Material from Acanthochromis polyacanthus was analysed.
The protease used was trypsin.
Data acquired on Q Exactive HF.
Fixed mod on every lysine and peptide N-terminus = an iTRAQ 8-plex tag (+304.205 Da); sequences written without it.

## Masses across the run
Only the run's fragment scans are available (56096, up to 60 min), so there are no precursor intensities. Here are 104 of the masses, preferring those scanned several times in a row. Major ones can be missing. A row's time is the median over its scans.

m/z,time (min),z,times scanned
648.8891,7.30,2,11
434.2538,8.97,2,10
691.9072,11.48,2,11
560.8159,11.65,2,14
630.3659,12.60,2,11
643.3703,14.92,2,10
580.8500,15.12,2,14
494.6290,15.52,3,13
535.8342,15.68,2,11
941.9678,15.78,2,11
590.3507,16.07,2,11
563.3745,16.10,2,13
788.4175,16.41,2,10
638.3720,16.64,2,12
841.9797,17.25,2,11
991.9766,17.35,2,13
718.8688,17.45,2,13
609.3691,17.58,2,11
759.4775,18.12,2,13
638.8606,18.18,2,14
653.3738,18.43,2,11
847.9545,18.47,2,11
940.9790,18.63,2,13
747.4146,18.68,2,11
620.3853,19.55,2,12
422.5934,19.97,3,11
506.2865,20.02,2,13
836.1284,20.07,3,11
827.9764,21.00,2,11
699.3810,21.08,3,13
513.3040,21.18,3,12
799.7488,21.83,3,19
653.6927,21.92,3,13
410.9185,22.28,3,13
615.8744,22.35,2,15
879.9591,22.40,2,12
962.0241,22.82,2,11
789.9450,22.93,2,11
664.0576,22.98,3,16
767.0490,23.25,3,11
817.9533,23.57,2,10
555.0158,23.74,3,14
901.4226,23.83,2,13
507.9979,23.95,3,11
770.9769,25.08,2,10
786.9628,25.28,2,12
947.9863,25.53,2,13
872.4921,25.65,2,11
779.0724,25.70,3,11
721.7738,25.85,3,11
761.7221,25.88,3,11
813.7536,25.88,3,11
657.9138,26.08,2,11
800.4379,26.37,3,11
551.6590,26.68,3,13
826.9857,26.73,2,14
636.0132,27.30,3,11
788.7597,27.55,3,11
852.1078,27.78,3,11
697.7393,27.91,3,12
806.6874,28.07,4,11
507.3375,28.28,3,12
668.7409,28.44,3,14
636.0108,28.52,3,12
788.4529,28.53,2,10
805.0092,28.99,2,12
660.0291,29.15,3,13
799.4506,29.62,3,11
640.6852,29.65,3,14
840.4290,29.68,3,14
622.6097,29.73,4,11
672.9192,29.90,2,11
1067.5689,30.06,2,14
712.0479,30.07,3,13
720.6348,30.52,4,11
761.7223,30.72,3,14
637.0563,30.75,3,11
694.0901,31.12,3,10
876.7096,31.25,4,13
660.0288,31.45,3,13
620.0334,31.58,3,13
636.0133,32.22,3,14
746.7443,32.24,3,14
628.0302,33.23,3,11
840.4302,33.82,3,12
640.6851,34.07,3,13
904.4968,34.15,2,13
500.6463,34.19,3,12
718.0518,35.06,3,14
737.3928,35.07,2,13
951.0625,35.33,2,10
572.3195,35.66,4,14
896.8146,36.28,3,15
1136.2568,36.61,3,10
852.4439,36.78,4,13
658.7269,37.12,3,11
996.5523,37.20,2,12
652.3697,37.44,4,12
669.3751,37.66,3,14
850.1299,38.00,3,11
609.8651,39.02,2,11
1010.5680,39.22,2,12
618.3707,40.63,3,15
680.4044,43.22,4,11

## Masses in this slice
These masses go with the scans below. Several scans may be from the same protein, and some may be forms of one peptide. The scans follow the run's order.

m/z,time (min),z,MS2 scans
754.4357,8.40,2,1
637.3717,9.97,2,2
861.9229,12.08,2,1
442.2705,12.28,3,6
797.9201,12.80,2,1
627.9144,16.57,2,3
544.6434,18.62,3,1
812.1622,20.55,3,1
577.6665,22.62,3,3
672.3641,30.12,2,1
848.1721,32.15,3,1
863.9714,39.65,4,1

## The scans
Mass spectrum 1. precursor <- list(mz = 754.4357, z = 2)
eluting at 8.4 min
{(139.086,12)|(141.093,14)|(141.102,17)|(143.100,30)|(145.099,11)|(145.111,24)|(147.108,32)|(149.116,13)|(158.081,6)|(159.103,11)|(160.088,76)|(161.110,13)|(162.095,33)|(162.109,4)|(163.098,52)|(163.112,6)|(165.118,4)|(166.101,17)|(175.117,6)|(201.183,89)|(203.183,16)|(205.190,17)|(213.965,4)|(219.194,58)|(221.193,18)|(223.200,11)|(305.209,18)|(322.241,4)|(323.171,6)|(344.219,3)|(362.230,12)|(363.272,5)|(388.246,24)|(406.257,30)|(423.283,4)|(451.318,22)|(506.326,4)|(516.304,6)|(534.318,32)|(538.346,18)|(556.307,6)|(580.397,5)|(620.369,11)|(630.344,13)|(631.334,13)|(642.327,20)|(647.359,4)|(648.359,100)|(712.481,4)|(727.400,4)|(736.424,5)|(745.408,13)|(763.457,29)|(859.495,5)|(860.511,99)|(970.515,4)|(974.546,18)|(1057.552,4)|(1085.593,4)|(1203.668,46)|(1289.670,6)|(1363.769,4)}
Fragment assignments:
y(1) +K: 451.318
y(2) +S: 538.346
y(4) +PQ: 763.457
y(5) +P: 860.511
y(6) +N: 974.546
b(1) +T: 406.257
b(2) +Q: 534.318
b(3) +N: 648.359
b(4) +P: 745.408
b(6) +PQ: 970.515
b(7) +S: 1057.552
y(7)-NH3: 1085.593
b(2)-H2O: 516.304
b(3)-H2O: 630.344
b(3)-NH3: 631.334
b(4)-H2O: 727.400
a(2): 506.326
a(3): 620.369
internal PPQ: 323.171
intact tag: 305.209
Leading candidate: TQNPPQSK
Match confidence: high, 99%

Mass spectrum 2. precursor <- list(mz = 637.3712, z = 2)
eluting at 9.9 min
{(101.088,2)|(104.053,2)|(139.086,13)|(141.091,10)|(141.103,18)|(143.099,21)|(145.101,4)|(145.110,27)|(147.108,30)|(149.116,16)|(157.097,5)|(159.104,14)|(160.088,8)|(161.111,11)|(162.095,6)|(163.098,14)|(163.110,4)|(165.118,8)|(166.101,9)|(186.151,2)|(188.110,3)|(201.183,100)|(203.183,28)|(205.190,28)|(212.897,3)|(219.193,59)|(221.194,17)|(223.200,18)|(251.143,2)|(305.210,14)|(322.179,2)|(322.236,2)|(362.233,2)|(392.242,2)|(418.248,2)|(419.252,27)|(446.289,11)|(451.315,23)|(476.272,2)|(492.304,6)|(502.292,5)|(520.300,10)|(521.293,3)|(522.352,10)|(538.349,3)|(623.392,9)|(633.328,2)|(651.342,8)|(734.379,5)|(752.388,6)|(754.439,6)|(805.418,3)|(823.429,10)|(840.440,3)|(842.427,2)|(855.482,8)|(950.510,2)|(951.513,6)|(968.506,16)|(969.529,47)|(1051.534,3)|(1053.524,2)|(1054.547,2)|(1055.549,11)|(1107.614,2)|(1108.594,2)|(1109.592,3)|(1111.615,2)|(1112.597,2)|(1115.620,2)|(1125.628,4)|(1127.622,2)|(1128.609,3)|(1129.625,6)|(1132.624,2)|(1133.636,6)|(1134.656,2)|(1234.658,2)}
Fragment assignments: -
Leading candidate: none found

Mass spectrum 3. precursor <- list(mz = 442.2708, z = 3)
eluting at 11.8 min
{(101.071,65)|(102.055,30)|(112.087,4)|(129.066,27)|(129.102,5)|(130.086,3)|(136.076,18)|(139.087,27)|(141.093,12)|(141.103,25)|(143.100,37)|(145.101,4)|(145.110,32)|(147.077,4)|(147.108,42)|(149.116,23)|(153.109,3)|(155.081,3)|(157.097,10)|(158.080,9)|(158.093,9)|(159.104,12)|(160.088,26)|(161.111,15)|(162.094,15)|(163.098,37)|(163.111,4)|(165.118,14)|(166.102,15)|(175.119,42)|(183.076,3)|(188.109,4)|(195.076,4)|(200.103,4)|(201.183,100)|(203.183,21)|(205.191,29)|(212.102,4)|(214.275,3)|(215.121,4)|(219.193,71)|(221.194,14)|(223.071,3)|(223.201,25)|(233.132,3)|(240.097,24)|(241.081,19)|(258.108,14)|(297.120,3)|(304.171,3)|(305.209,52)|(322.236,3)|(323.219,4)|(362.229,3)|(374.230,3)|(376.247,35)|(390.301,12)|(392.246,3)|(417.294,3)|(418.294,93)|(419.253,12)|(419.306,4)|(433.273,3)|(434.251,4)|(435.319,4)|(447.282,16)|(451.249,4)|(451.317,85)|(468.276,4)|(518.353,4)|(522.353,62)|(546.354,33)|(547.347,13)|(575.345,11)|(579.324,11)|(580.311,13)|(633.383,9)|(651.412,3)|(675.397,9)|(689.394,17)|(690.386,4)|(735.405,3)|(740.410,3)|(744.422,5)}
Fragment assignments: -
Leading candidate: none found

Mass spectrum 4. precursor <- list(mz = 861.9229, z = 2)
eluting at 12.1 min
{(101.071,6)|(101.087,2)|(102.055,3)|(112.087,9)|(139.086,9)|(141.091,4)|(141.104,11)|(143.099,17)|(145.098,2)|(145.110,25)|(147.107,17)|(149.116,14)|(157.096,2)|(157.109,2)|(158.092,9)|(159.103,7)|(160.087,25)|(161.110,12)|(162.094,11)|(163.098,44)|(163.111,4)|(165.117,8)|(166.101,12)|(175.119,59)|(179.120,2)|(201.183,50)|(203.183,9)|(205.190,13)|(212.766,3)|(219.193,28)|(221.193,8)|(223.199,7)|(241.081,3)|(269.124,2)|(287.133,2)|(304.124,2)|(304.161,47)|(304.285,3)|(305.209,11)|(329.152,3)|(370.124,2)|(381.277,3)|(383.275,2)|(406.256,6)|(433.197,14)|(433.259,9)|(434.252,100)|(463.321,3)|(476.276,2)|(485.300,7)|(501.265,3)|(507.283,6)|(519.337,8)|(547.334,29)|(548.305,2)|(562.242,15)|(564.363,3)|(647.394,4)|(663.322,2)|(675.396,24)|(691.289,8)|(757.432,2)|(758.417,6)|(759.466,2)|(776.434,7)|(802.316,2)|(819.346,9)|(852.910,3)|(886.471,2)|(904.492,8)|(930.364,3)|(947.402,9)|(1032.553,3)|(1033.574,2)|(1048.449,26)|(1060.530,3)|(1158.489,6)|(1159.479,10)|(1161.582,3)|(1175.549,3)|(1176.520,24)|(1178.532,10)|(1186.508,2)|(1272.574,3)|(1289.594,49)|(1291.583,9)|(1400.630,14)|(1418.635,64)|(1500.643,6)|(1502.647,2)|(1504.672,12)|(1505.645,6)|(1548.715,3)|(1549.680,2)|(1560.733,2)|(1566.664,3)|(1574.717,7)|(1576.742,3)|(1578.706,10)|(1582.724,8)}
Fragment assignments:
y(1) +R: 175.119
y(2) +E: 304.161
y(3) +E: 433.197
y(4) +E: 562.242
y(5) +E: 691.289
y(6) +Q: 819.346
y(7) +Q: 947.402
y(8) +T: 1048.449
y(9) +Q: 1176.520
y(10) +L: 1289.594
b(1) +E: 434.252
b(2) +L: 547.334
b(3) +Q: 675.396
b(4) +T: 776.434
b(5) +Q: 904.492
b(6) +Q: 1032.553
b(10): 1548.715
y(1)-H2O: 157.109
y(1)-NH3: 158.092
y(2)-NH3: 287.133
y(6)-NH3: 802.316
y(7)-NH3: 930.364
y(9)-H2O: 1158.489
y(9)-NH3: 1159.479
y(10)-NH3: 1272.574
a(1): 406.256
a(2): 519.337
a(3): 647.394
precursor-H2O(2+): 852.910
imm(Q): 101.071
imm(E): 102.055
imm(R-NH3): 112.087
intact tag: 305.209
Leading candidate: ELQTQQEEEER
Match confidence: high, 99%

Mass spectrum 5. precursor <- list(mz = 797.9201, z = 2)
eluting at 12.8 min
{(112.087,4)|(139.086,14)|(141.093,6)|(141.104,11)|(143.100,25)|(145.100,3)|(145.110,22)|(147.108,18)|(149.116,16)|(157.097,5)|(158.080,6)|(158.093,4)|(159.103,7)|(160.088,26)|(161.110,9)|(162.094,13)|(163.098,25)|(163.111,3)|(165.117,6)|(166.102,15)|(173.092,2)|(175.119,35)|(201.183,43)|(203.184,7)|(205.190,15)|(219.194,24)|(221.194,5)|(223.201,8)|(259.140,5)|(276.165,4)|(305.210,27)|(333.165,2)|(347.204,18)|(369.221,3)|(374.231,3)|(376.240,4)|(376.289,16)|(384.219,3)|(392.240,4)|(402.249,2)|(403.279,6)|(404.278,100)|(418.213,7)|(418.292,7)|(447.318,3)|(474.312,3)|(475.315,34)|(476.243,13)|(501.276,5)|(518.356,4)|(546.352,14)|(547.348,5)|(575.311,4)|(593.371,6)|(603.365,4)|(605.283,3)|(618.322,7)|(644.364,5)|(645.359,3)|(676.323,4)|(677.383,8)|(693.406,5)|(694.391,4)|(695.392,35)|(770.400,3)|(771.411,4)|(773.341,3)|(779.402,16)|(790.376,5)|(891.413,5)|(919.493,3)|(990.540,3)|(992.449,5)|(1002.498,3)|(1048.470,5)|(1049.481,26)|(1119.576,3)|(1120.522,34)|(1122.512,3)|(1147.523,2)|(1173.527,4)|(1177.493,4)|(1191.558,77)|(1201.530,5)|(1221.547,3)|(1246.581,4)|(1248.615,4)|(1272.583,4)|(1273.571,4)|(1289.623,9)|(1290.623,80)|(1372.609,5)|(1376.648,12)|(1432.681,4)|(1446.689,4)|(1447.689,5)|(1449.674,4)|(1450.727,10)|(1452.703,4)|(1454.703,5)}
Fragment assignments:
y(1) +R: 175.119
y(2) +T: 276.165
y(3) +A: 347.204
y(4) +E: 476.243
y(5) +E: 605.283
y(6) +A: 676.323
y(7) +N: 790.376
y(8) +T: 891.413
y(9) +T: 992.449
y(10) +G: 1049.481
y(11) +A: 1120.522
y(12) +A: 1191.558
b(1) +V: 404.278
b(2) +A: 475.315
b(3) +A: 546.352
b(4) +G: 603.365
b(7) +TTN: 919.493
b(8) +A: 990.540
b(9) +E: 1119.576
b(10) +E: 1248.615
y(1)-NH3: 158.093
y(2)-NH3: 259.140
y(7)-NH3: 773.341
y(12)-H2O: 1173.527
a(1): 376.289
a(2): 447.318
a(3): 518.356
imm(R-NH3): 112.087
intact tag: 305.210
Leading candidate: VAAGTTNAEEATR
Match confidence: high, 99%

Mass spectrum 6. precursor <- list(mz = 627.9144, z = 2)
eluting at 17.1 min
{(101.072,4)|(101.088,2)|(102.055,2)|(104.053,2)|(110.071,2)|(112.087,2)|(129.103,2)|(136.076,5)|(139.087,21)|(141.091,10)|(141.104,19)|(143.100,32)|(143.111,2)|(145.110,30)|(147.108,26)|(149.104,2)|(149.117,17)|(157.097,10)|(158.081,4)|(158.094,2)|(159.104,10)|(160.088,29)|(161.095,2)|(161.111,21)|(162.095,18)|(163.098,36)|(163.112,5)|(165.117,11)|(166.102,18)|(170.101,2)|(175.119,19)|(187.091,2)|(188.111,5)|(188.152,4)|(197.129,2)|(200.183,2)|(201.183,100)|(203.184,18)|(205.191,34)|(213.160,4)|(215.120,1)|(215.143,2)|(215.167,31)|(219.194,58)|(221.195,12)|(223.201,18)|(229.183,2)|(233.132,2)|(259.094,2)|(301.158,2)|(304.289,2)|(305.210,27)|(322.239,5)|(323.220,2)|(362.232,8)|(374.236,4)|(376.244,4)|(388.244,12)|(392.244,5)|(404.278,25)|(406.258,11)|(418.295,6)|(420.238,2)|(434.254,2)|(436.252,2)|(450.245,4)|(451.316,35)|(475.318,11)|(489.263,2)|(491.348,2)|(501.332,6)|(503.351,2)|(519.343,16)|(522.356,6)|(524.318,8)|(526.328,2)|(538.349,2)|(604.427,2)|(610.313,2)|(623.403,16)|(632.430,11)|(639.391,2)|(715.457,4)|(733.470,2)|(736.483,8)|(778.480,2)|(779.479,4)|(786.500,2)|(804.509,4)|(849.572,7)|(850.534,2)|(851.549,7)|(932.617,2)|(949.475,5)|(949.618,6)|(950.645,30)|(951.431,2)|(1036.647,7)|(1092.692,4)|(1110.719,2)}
Fragment assignments: -
Leading candidate: unidentified

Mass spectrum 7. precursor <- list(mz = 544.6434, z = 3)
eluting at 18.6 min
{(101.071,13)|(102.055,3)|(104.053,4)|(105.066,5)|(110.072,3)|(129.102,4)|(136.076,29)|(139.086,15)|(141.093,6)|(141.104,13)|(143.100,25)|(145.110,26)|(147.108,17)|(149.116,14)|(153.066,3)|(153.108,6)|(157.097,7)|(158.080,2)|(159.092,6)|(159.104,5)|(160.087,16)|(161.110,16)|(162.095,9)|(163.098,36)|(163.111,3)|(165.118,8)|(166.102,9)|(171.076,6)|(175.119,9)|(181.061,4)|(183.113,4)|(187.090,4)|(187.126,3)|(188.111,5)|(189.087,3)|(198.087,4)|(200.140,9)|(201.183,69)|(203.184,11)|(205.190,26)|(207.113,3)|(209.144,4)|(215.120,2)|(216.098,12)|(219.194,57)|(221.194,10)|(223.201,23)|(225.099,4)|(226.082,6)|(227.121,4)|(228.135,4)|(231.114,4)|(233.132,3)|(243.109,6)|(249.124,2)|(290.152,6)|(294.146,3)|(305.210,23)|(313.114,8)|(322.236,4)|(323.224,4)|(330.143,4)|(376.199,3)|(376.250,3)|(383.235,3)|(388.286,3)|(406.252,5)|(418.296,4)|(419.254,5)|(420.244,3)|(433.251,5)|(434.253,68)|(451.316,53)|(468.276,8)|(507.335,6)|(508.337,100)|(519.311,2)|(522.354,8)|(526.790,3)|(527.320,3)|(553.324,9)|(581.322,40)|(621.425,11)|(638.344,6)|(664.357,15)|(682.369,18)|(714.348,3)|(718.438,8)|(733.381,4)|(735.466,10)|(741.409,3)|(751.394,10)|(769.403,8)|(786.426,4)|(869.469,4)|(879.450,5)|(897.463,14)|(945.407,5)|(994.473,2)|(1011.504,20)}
Fragment assignments:
y(1) +K: 451.316
y(2) +G: 508.337
y(3) +L: 621.425
y(4) +N: 735.466
b(1) +E: 434.253
b(2) +F: 581.322
b(3) +T: 682.369
b(4) +S: 769.403
b(5) +Q: 897.463
b(6) +N: 1011.504
y(4)-NH3: 718.438
b(3)-H2O: 664.357
b(4)-H2O: 751.394
b(5)-H2O: 879.450
b(6)-NH3: 994.473
a(2): 553.324
a(4): 741.409
a(5): 869.469
internal SQN: 330.143
imm(Q): 101.071
imm(E): 102.055
intact tag: 305.210
Leading candidate: EFTSQNLGK
Match confidence: high, 99%

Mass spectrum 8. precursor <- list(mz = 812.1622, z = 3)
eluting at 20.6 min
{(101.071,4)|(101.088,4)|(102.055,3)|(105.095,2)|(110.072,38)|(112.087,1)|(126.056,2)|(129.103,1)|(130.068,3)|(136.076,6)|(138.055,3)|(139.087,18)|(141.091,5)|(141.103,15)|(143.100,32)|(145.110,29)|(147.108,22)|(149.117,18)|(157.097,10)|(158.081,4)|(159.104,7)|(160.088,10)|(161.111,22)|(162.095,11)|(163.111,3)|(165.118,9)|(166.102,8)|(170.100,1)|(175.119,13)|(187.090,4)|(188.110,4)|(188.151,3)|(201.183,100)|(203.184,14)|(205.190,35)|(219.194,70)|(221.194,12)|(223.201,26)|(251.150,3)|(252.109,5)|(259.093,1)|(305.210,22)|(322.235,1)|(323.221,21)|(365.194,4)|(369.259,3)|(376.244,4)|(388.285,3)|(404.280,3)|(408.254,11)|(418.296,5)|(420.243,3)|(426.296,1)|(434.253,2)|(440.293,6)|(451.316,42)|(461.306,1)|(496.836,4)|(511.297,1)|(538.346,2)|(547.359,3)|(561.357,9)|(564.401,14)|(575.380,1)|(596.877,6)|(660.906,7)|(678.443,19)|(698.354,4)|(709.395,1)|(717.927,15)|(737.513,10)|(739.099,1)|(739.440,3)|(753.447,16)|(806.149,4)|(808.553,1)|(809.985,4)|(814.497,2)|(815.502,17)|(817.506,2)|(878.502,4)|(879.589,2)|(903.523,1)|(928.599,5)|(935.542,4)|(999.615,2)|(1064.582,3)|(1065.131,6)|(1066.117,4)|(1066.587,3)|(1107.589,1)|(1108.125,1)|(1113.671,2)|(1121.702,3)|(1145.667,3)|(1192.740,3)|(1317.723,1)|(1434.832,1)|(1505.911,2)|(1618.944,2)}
Fragment assignments:
y(1) +K: 451.316
y(2) +I: 564.401
y(3) +N: 678.443
y(4) +H: 815.502
y(4)(2+): 408.254
y(5) +L: 928.599
y(6) +A: 999.615
y(7) +N: 1113.671
b(1) +K: 737.513
b(1)(2+): 369.259
b(2) +A: 808.553
b(3) +A: 879.589
b(3)(2+): 440.293
b(4)(2+) +L: 496.836
b(5) +E: 1121.702
b(5)(2+): 561.357
b(6) +A: 1192.740
b(6)(2+): 596.877
b(7)(2+) +Q: 660.906
b(8) +N: 1434.832
b(8)(2+): 717.927
b(9) +A: 1505.911
b(9)(2+): 753.447
b(10) +L: 1618.944
b(10)(2+): 809.985
b(11)(2+) +H: 878.502
b(12)(2+) +N: 935.542
precursor-NH3(3+): 806.149
internal LHN: 365.194
imm(Q): 101.071
imm(E): 102.055
imm(H): 110.072
intact tag: 305.210
Leading candidate: KAALEAQNALHNIK as its M+1 isotope
Match confidence: high, 99%

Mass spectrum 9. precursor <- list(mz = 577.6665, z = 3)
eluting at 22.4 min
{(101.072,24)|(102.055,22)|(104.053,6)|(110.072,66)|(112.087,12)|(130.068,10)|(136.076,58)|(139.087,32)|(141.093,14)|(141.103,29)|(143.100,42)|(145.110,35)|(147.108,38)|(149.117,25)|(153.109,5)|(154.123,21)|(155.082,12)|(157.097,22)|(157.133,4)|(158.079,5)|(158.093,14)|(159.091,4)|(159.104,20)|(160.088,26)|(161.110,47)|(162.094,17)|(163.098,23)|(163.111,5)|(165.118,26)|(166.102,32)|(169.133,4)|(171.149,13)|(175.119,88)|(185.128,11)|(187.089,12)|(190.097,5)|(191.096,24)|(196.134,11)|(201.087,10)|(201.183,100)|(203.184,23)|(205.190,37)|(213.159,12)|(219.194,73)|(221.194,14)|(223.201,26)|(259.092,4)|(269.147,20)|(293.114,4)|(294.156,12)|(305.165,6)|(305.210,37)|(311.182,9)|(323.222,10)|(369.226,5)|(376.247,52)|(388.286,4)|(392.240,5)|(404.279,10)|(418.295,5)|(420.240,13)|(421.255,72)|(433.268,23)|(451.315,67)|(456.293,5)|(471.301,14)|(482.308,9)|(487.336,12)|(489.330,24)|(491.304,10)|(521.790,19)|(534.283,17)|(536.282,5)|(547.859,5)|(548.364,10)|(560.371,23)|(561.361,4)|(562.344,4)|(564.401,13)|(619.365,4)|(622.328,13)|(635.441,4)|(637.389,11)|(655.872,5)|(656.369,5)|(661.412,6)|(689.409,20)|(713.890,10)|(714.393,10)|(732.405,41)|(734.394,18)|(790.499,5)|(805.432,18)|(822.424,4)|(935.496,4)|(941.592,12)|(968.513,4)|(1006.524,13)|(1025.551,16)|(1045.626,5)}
Fragment assignments:
y(1) +R: 175.119
y(3) +VF: 421.255
y(4) +D: 536.282
y(6) +PV: 732.405
y(9)(2+) +PGR: 521.790
b(1) +A: 376.247
b(2) +L: 489.330
b(3) +A: 560.371
b(4) +E: 689.409
b(10)(2+): 655.872
y(1)-NH3: 158.093
y(2)-NH3: 305.165
y(6)-H2O: 714.393
y(9)-NH3: 1025.551
internal PGR: 311.182
internal PGRPVD: 622.328
imm(E): 102.055
imm(R-NH3): 112.087
intact tag: 305.210
b(10)(2+)+i: 656.369
Leading candidate: ALAEPGRPVDVFR
Match confidence: high, 99%

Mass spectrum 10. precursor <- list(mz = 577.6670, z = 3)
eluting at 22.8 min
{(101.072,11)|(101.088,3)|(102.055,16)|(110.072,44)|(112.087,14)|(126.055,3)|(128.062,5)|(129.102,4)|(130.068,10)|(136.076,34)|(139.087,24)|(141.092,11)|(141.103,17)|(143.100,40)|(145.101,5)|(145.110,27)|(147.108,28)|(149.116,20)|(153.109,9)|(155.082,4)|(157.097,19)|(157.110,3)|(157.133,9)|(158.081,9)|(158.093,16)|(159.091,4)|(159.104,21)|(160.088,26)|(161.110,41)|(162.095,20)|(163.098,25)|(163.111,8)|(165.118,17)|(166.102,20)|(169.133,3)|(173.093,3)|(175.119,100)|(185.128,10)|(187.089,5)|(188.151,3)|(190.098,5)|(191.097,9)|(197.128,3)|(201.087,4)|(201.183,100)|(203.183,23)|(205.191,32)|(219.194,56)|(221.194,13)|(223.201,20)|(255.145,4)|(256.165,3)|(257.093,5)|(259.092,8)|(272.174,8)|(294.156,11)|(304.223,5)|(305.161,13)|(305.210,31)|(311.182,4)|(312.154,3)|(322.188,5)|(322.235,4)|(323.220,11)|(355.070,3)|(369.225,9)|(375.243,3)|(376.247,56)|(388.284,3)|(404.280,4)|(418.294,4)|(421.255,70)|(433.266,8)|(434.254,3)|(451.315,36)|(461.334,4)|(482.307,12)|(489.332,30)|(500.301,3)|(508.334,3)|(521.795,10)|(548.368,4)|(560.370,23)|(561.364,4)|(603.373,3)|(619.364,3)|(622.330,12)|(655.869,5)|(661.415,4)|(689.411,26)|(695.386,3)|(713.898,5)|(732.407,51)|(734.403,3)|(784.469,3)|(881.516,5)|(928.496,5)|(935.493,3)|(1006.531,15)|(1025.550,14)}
Same precursor as scan 9 and at about the same time. Shared peaks include scan 9's b(2), b(3), b(4), b(10)(2+), y(1), y(3), y(6) and y(9)(2+).
Fragment assignments:
y(1) +R: 175.119
y(2) +F: 322.188
y(3) +V: 421.255
y(6) +PVD: 732.407
y(9)(2+) +PGR: 521.795
b(1) +A: 376.247
b(2) +L: 489.332
b(3) +A: 560.370
b(4) +E: 689.411
b(7)(2+) +PGR: 500.301
b(10)(2+) +PVD: 655.869
y(1)-H2O: 157.110
y(1)-NH3: 158.093
y(2)-NH3: 305.161
y(8)-NH3: 928.496
y(9)-NH3: 1025.550
a(2): 461.334
a(4): 661.415
internal PGR: 311.182
internal PVD: 312.154
internal PGRPVD: 622.330
imm(E): 102.055
imm(R-NH3): 112.087
intact tag: 305.210
Leading candidate: ALAEPGRPVDVFR
Match confidence: high, 99%

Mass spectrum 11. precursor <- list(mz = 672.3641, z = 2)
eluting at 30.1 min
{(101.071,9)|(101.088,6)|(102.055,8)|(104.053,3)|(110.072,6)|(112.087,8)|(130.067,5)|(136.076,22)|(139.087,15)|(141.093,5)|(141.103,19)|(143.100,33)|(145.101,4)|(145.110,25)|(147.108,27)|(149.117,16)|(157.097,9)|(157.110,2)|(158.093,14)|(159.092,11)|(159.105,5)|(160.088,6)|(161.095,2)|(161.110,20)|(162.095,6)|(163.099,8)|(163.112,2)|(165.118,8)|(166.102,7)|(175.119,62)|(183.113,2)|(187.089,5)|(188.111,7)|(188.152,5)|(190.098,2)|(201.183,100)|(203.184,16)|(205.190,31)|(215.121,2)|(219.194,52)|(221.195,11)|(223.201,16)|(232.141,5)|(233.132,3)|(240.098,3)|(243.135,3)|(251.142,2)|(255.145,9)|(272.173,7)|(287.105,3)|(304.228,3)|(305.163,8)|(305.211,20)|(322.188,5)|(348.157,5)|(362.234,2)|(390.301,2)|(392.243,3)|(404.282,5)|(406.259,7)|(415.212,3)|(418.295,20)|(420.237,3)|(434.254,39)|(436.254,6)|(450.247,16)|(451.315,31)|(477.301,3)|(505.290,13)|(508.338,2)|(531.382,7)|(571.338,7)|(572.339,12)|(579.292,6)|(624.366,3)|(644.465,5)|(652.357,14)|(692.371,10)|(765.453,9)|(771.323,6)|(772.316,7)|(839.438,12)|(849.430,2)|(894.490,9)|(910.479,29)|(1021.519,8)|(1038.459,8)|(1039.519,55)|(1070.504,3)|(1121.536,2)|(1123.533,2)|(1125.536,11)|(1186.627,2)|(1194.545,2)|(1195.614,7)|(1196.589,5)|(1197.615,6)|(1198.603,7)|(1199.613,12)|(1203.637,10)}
Fragment assignments:
y(1) +R: 175.119
y(2) +F: 322.188
y(3) +Q: 450.247
y(4) +E: 579.292
y(5) +L: 692.371
y(6) +F: 839.438
y(7) +A: 910.479
b(1) +E: 434.254
b(2) +A: 505.290
b(3) +F: 652.357
b(4) +L: 765.453
b(5) +E: 894.490
y(1)-H2O: 157.110
y(1)-NH3: 158.093
y(2)-NH3: 305.163
a(1): 406.259
a(2): 477.301
a(3): 624.366
imm(Q): 101.071
imm(E): 102.055
imm(R-NH3): 112.087
intact tag: 305.211
Leading candidate: EAFLEQFR
Match confidence: high, 99%

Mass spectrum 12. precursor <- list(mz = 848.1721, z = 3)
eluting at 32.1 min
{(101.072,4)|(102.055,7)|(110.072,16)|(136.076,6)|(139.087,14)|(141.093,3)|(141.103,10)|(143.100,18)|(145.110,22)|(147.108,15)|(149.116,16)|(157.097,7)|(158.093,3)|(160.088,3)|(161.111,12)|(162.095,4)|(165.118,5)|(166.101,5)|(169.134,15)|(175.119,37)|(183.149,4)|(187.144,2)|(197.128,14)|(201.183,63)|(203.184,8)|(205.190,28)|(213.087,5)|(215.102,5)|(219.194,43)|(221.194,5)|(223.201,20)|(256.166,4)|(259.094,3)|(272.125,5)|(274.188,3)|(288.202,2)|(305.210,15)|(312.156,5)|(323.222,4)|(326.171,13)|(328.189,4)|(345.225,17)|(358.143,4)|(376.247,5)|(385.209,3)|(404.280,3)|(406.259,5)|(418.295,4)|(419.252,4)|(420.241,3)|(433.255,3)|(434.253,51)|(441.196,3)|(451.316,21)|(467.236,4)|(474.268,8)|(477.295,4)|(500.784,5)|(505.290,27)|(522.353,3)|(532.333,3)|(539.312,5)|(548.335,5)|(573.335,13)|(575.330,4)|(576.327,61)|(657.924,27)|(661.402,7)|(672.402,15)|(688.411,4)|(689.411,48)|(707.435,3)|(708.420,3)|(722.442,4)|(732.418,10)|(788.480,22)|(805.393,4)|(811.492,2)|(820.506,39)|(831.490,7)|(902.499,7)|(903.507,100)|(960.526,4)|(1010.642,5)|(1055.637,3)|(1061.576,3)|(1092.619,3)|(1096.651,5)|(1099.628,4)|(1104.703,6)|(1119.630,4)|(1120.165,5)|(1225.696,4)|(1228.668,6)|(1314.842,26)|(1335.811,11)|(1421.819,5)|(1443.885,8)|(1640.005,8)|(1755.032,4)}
Fragment assignments:
y(1) +R: 175.119
y(2) +V: 274.188
y(3) +A: 345.225
y(4) +E: 474.268
y(5) +V: 573.335
y(6) +V: 672.402
y(7) +K: 1104.703
y(9) +PI: 1314.842
y(9)(2+): 657.924
y(10) +E: 1443.885
y(10)(2+): 722.442
y(12) +PV: 1640.005
y(12)(2+): 820.506
y(13) +D: 1755.032
b(1) +E: 434.253
b(2) +A: 505.290
b(3) +A: 576.327
b(4) +I: 689.411
b(5) +V: 788.480
b(6) +D: 903.507
b(8) +PV: 1099.628
b(9) +E: 1228.668
y(1)-NH3: 158.093
y(6)-NH3(2+): 328.189
y(12)-H2O(2+): 811.492
a(1): 406.259
a(2): 477.295
a(3): 548.335
internal PV-CO: 169.134
internal PV: 197.128
internal DP: 213.087
internal VD: 215.102
internal AAI: 256.166
internal VDP: 312.156
internal PVE: 326.171
internal DPVE: 441.196
imm(E): 102.055
intact tag: 305.210
Leading candidate: EAAIVDPVEPIKVVEAVR
Match confidence: high, 99%

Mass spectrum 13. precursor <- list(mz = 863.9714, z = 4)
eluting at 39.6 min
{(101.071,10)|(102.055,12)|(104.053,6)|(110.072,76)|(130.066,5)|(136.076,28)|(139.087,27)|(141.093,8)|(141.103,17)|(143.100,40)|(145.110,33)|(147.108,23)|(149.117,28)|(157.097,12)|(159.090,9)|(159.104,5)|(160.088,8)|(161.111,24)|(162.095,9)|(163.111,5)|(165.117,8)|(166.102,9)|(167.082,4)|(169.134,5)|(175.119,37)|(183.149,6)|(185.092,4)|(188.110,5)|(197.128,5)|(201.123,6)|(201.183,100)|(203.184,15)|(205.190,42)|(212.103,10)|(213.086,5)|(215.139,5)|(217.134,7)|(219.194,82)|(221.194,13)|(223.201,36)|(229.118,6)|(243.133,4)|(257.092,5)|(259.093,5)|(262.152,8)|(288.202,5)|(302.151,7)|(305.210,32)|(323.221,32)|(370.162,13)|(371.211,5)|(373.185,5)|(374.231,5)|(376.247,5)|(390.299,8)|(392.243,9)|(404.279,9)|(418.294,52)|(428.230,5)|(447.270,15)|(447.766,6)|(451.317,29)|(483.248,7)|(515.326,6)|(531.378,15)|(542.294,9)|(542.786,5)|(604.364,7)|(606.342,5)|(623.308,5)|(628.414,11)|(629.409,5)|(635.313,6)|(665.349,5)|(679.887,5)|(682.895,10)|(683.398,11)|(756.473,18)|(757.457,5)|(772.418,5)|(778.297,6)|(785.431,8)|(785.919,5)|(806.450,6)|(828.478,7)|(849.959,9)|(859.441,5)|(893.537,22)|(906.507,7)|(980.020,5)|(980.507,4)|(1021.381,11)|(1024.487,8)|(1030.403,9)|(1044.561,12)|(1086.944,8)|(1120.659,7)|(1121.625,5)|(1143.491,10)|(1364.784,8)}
Fragment assignments:
y(1) +R: 175.119
y(2) +L: 288.202
y(4) +NI: 515.326
y(5) +I: 628.414
y(6) +Q: 756.473
y(7) +H: 893.537
y(7)(2+): 447.270
y(10) +GAV: 1120.659
y(10)(3+): 374.231
y(12) +PF: 1364.784
y(12)(2+): 682.895
b(1) +S: 392.243
b(3) +WS: 665.349
b(6) +ETE: 1024.487
b(8)(2+) +LK: 785.431
b(9)(2+) +E: 849.959
b(10)(2+) +L: 906.507
b(11)(2+) +F: 980.020
b(12)(2+) +E: 1044.561
internal PFG: 302.151
internal PFGA: 373.185
imm(Q): 101.071
imm(E): 102.055
imm(H): 110.072
imm(W): 159.090
y(12)(2+)+i: 683.398
Leading candidate: SWSETELKELFEPFGAVHQINILR as its M+1 isotope
Match confidence: high, 99%

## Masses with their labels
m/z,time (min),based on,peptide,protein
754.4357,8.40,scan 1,TQNPPQSK,CUGBP Elav-like family member 2 (A0A3Q1G645)
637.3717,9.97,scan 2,unlabelled,-
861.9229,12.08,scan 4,ELQTQQEEEER,MAP7 domain containing 2a (A0A3Q1ENJ9)
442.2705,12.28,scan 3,unlabelled,-
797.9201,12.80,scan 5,VAAGTTNAEEATR,MAP7 domain containing 2a (A0A3Q1ENJ9)
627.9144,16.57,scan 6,unlabelled,-
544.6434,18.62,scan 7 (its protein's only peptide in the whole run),EFTSQNLGK,EIF3H (rests on one peptide)
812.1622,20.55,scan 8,KAALEAQNALHNIK as its M+1 isotope,CUGBP Elav-like family member 2 (A0A3Q1G645)
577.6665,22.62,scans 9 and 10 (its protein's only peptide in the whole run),ALAEPGRPVDVFR,DENN domain containing 1C (A0A3Q1G435) (rests on one peptide)
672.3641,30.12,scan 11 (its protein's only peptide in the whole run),EAFLEQFR,Tubulin gamma chain (A0A3Q1FSF4) (rests on one peptide)
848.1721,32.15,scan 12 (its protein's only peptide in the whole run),EAAIVDPVEPIKVVEAVR,"Hydroxyacylglutathione hydrolase, mitochondrial (A0A3Q1F143) (rests on one peptide)"
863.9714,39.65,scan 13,SWSETELKELFEPFGAVHQINILR as its M+1 isotope,CUGBP Elav-like family member 2 (A0A3Q1G645)

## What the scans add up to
- Scans 1, 8 and 13: 3 peptides of CUGBP Elav-like family member 2 (A0A3Q1G645). These scans cover residues 68-91, 94-101 and 112-125 of its 531 residues.
- Scans 4 and 5: 2 peptides of MAP7 domain containing 2a (A0A3Q1ENJ9). These scans cover residues 433-445 and 570-580 of its 916 residues.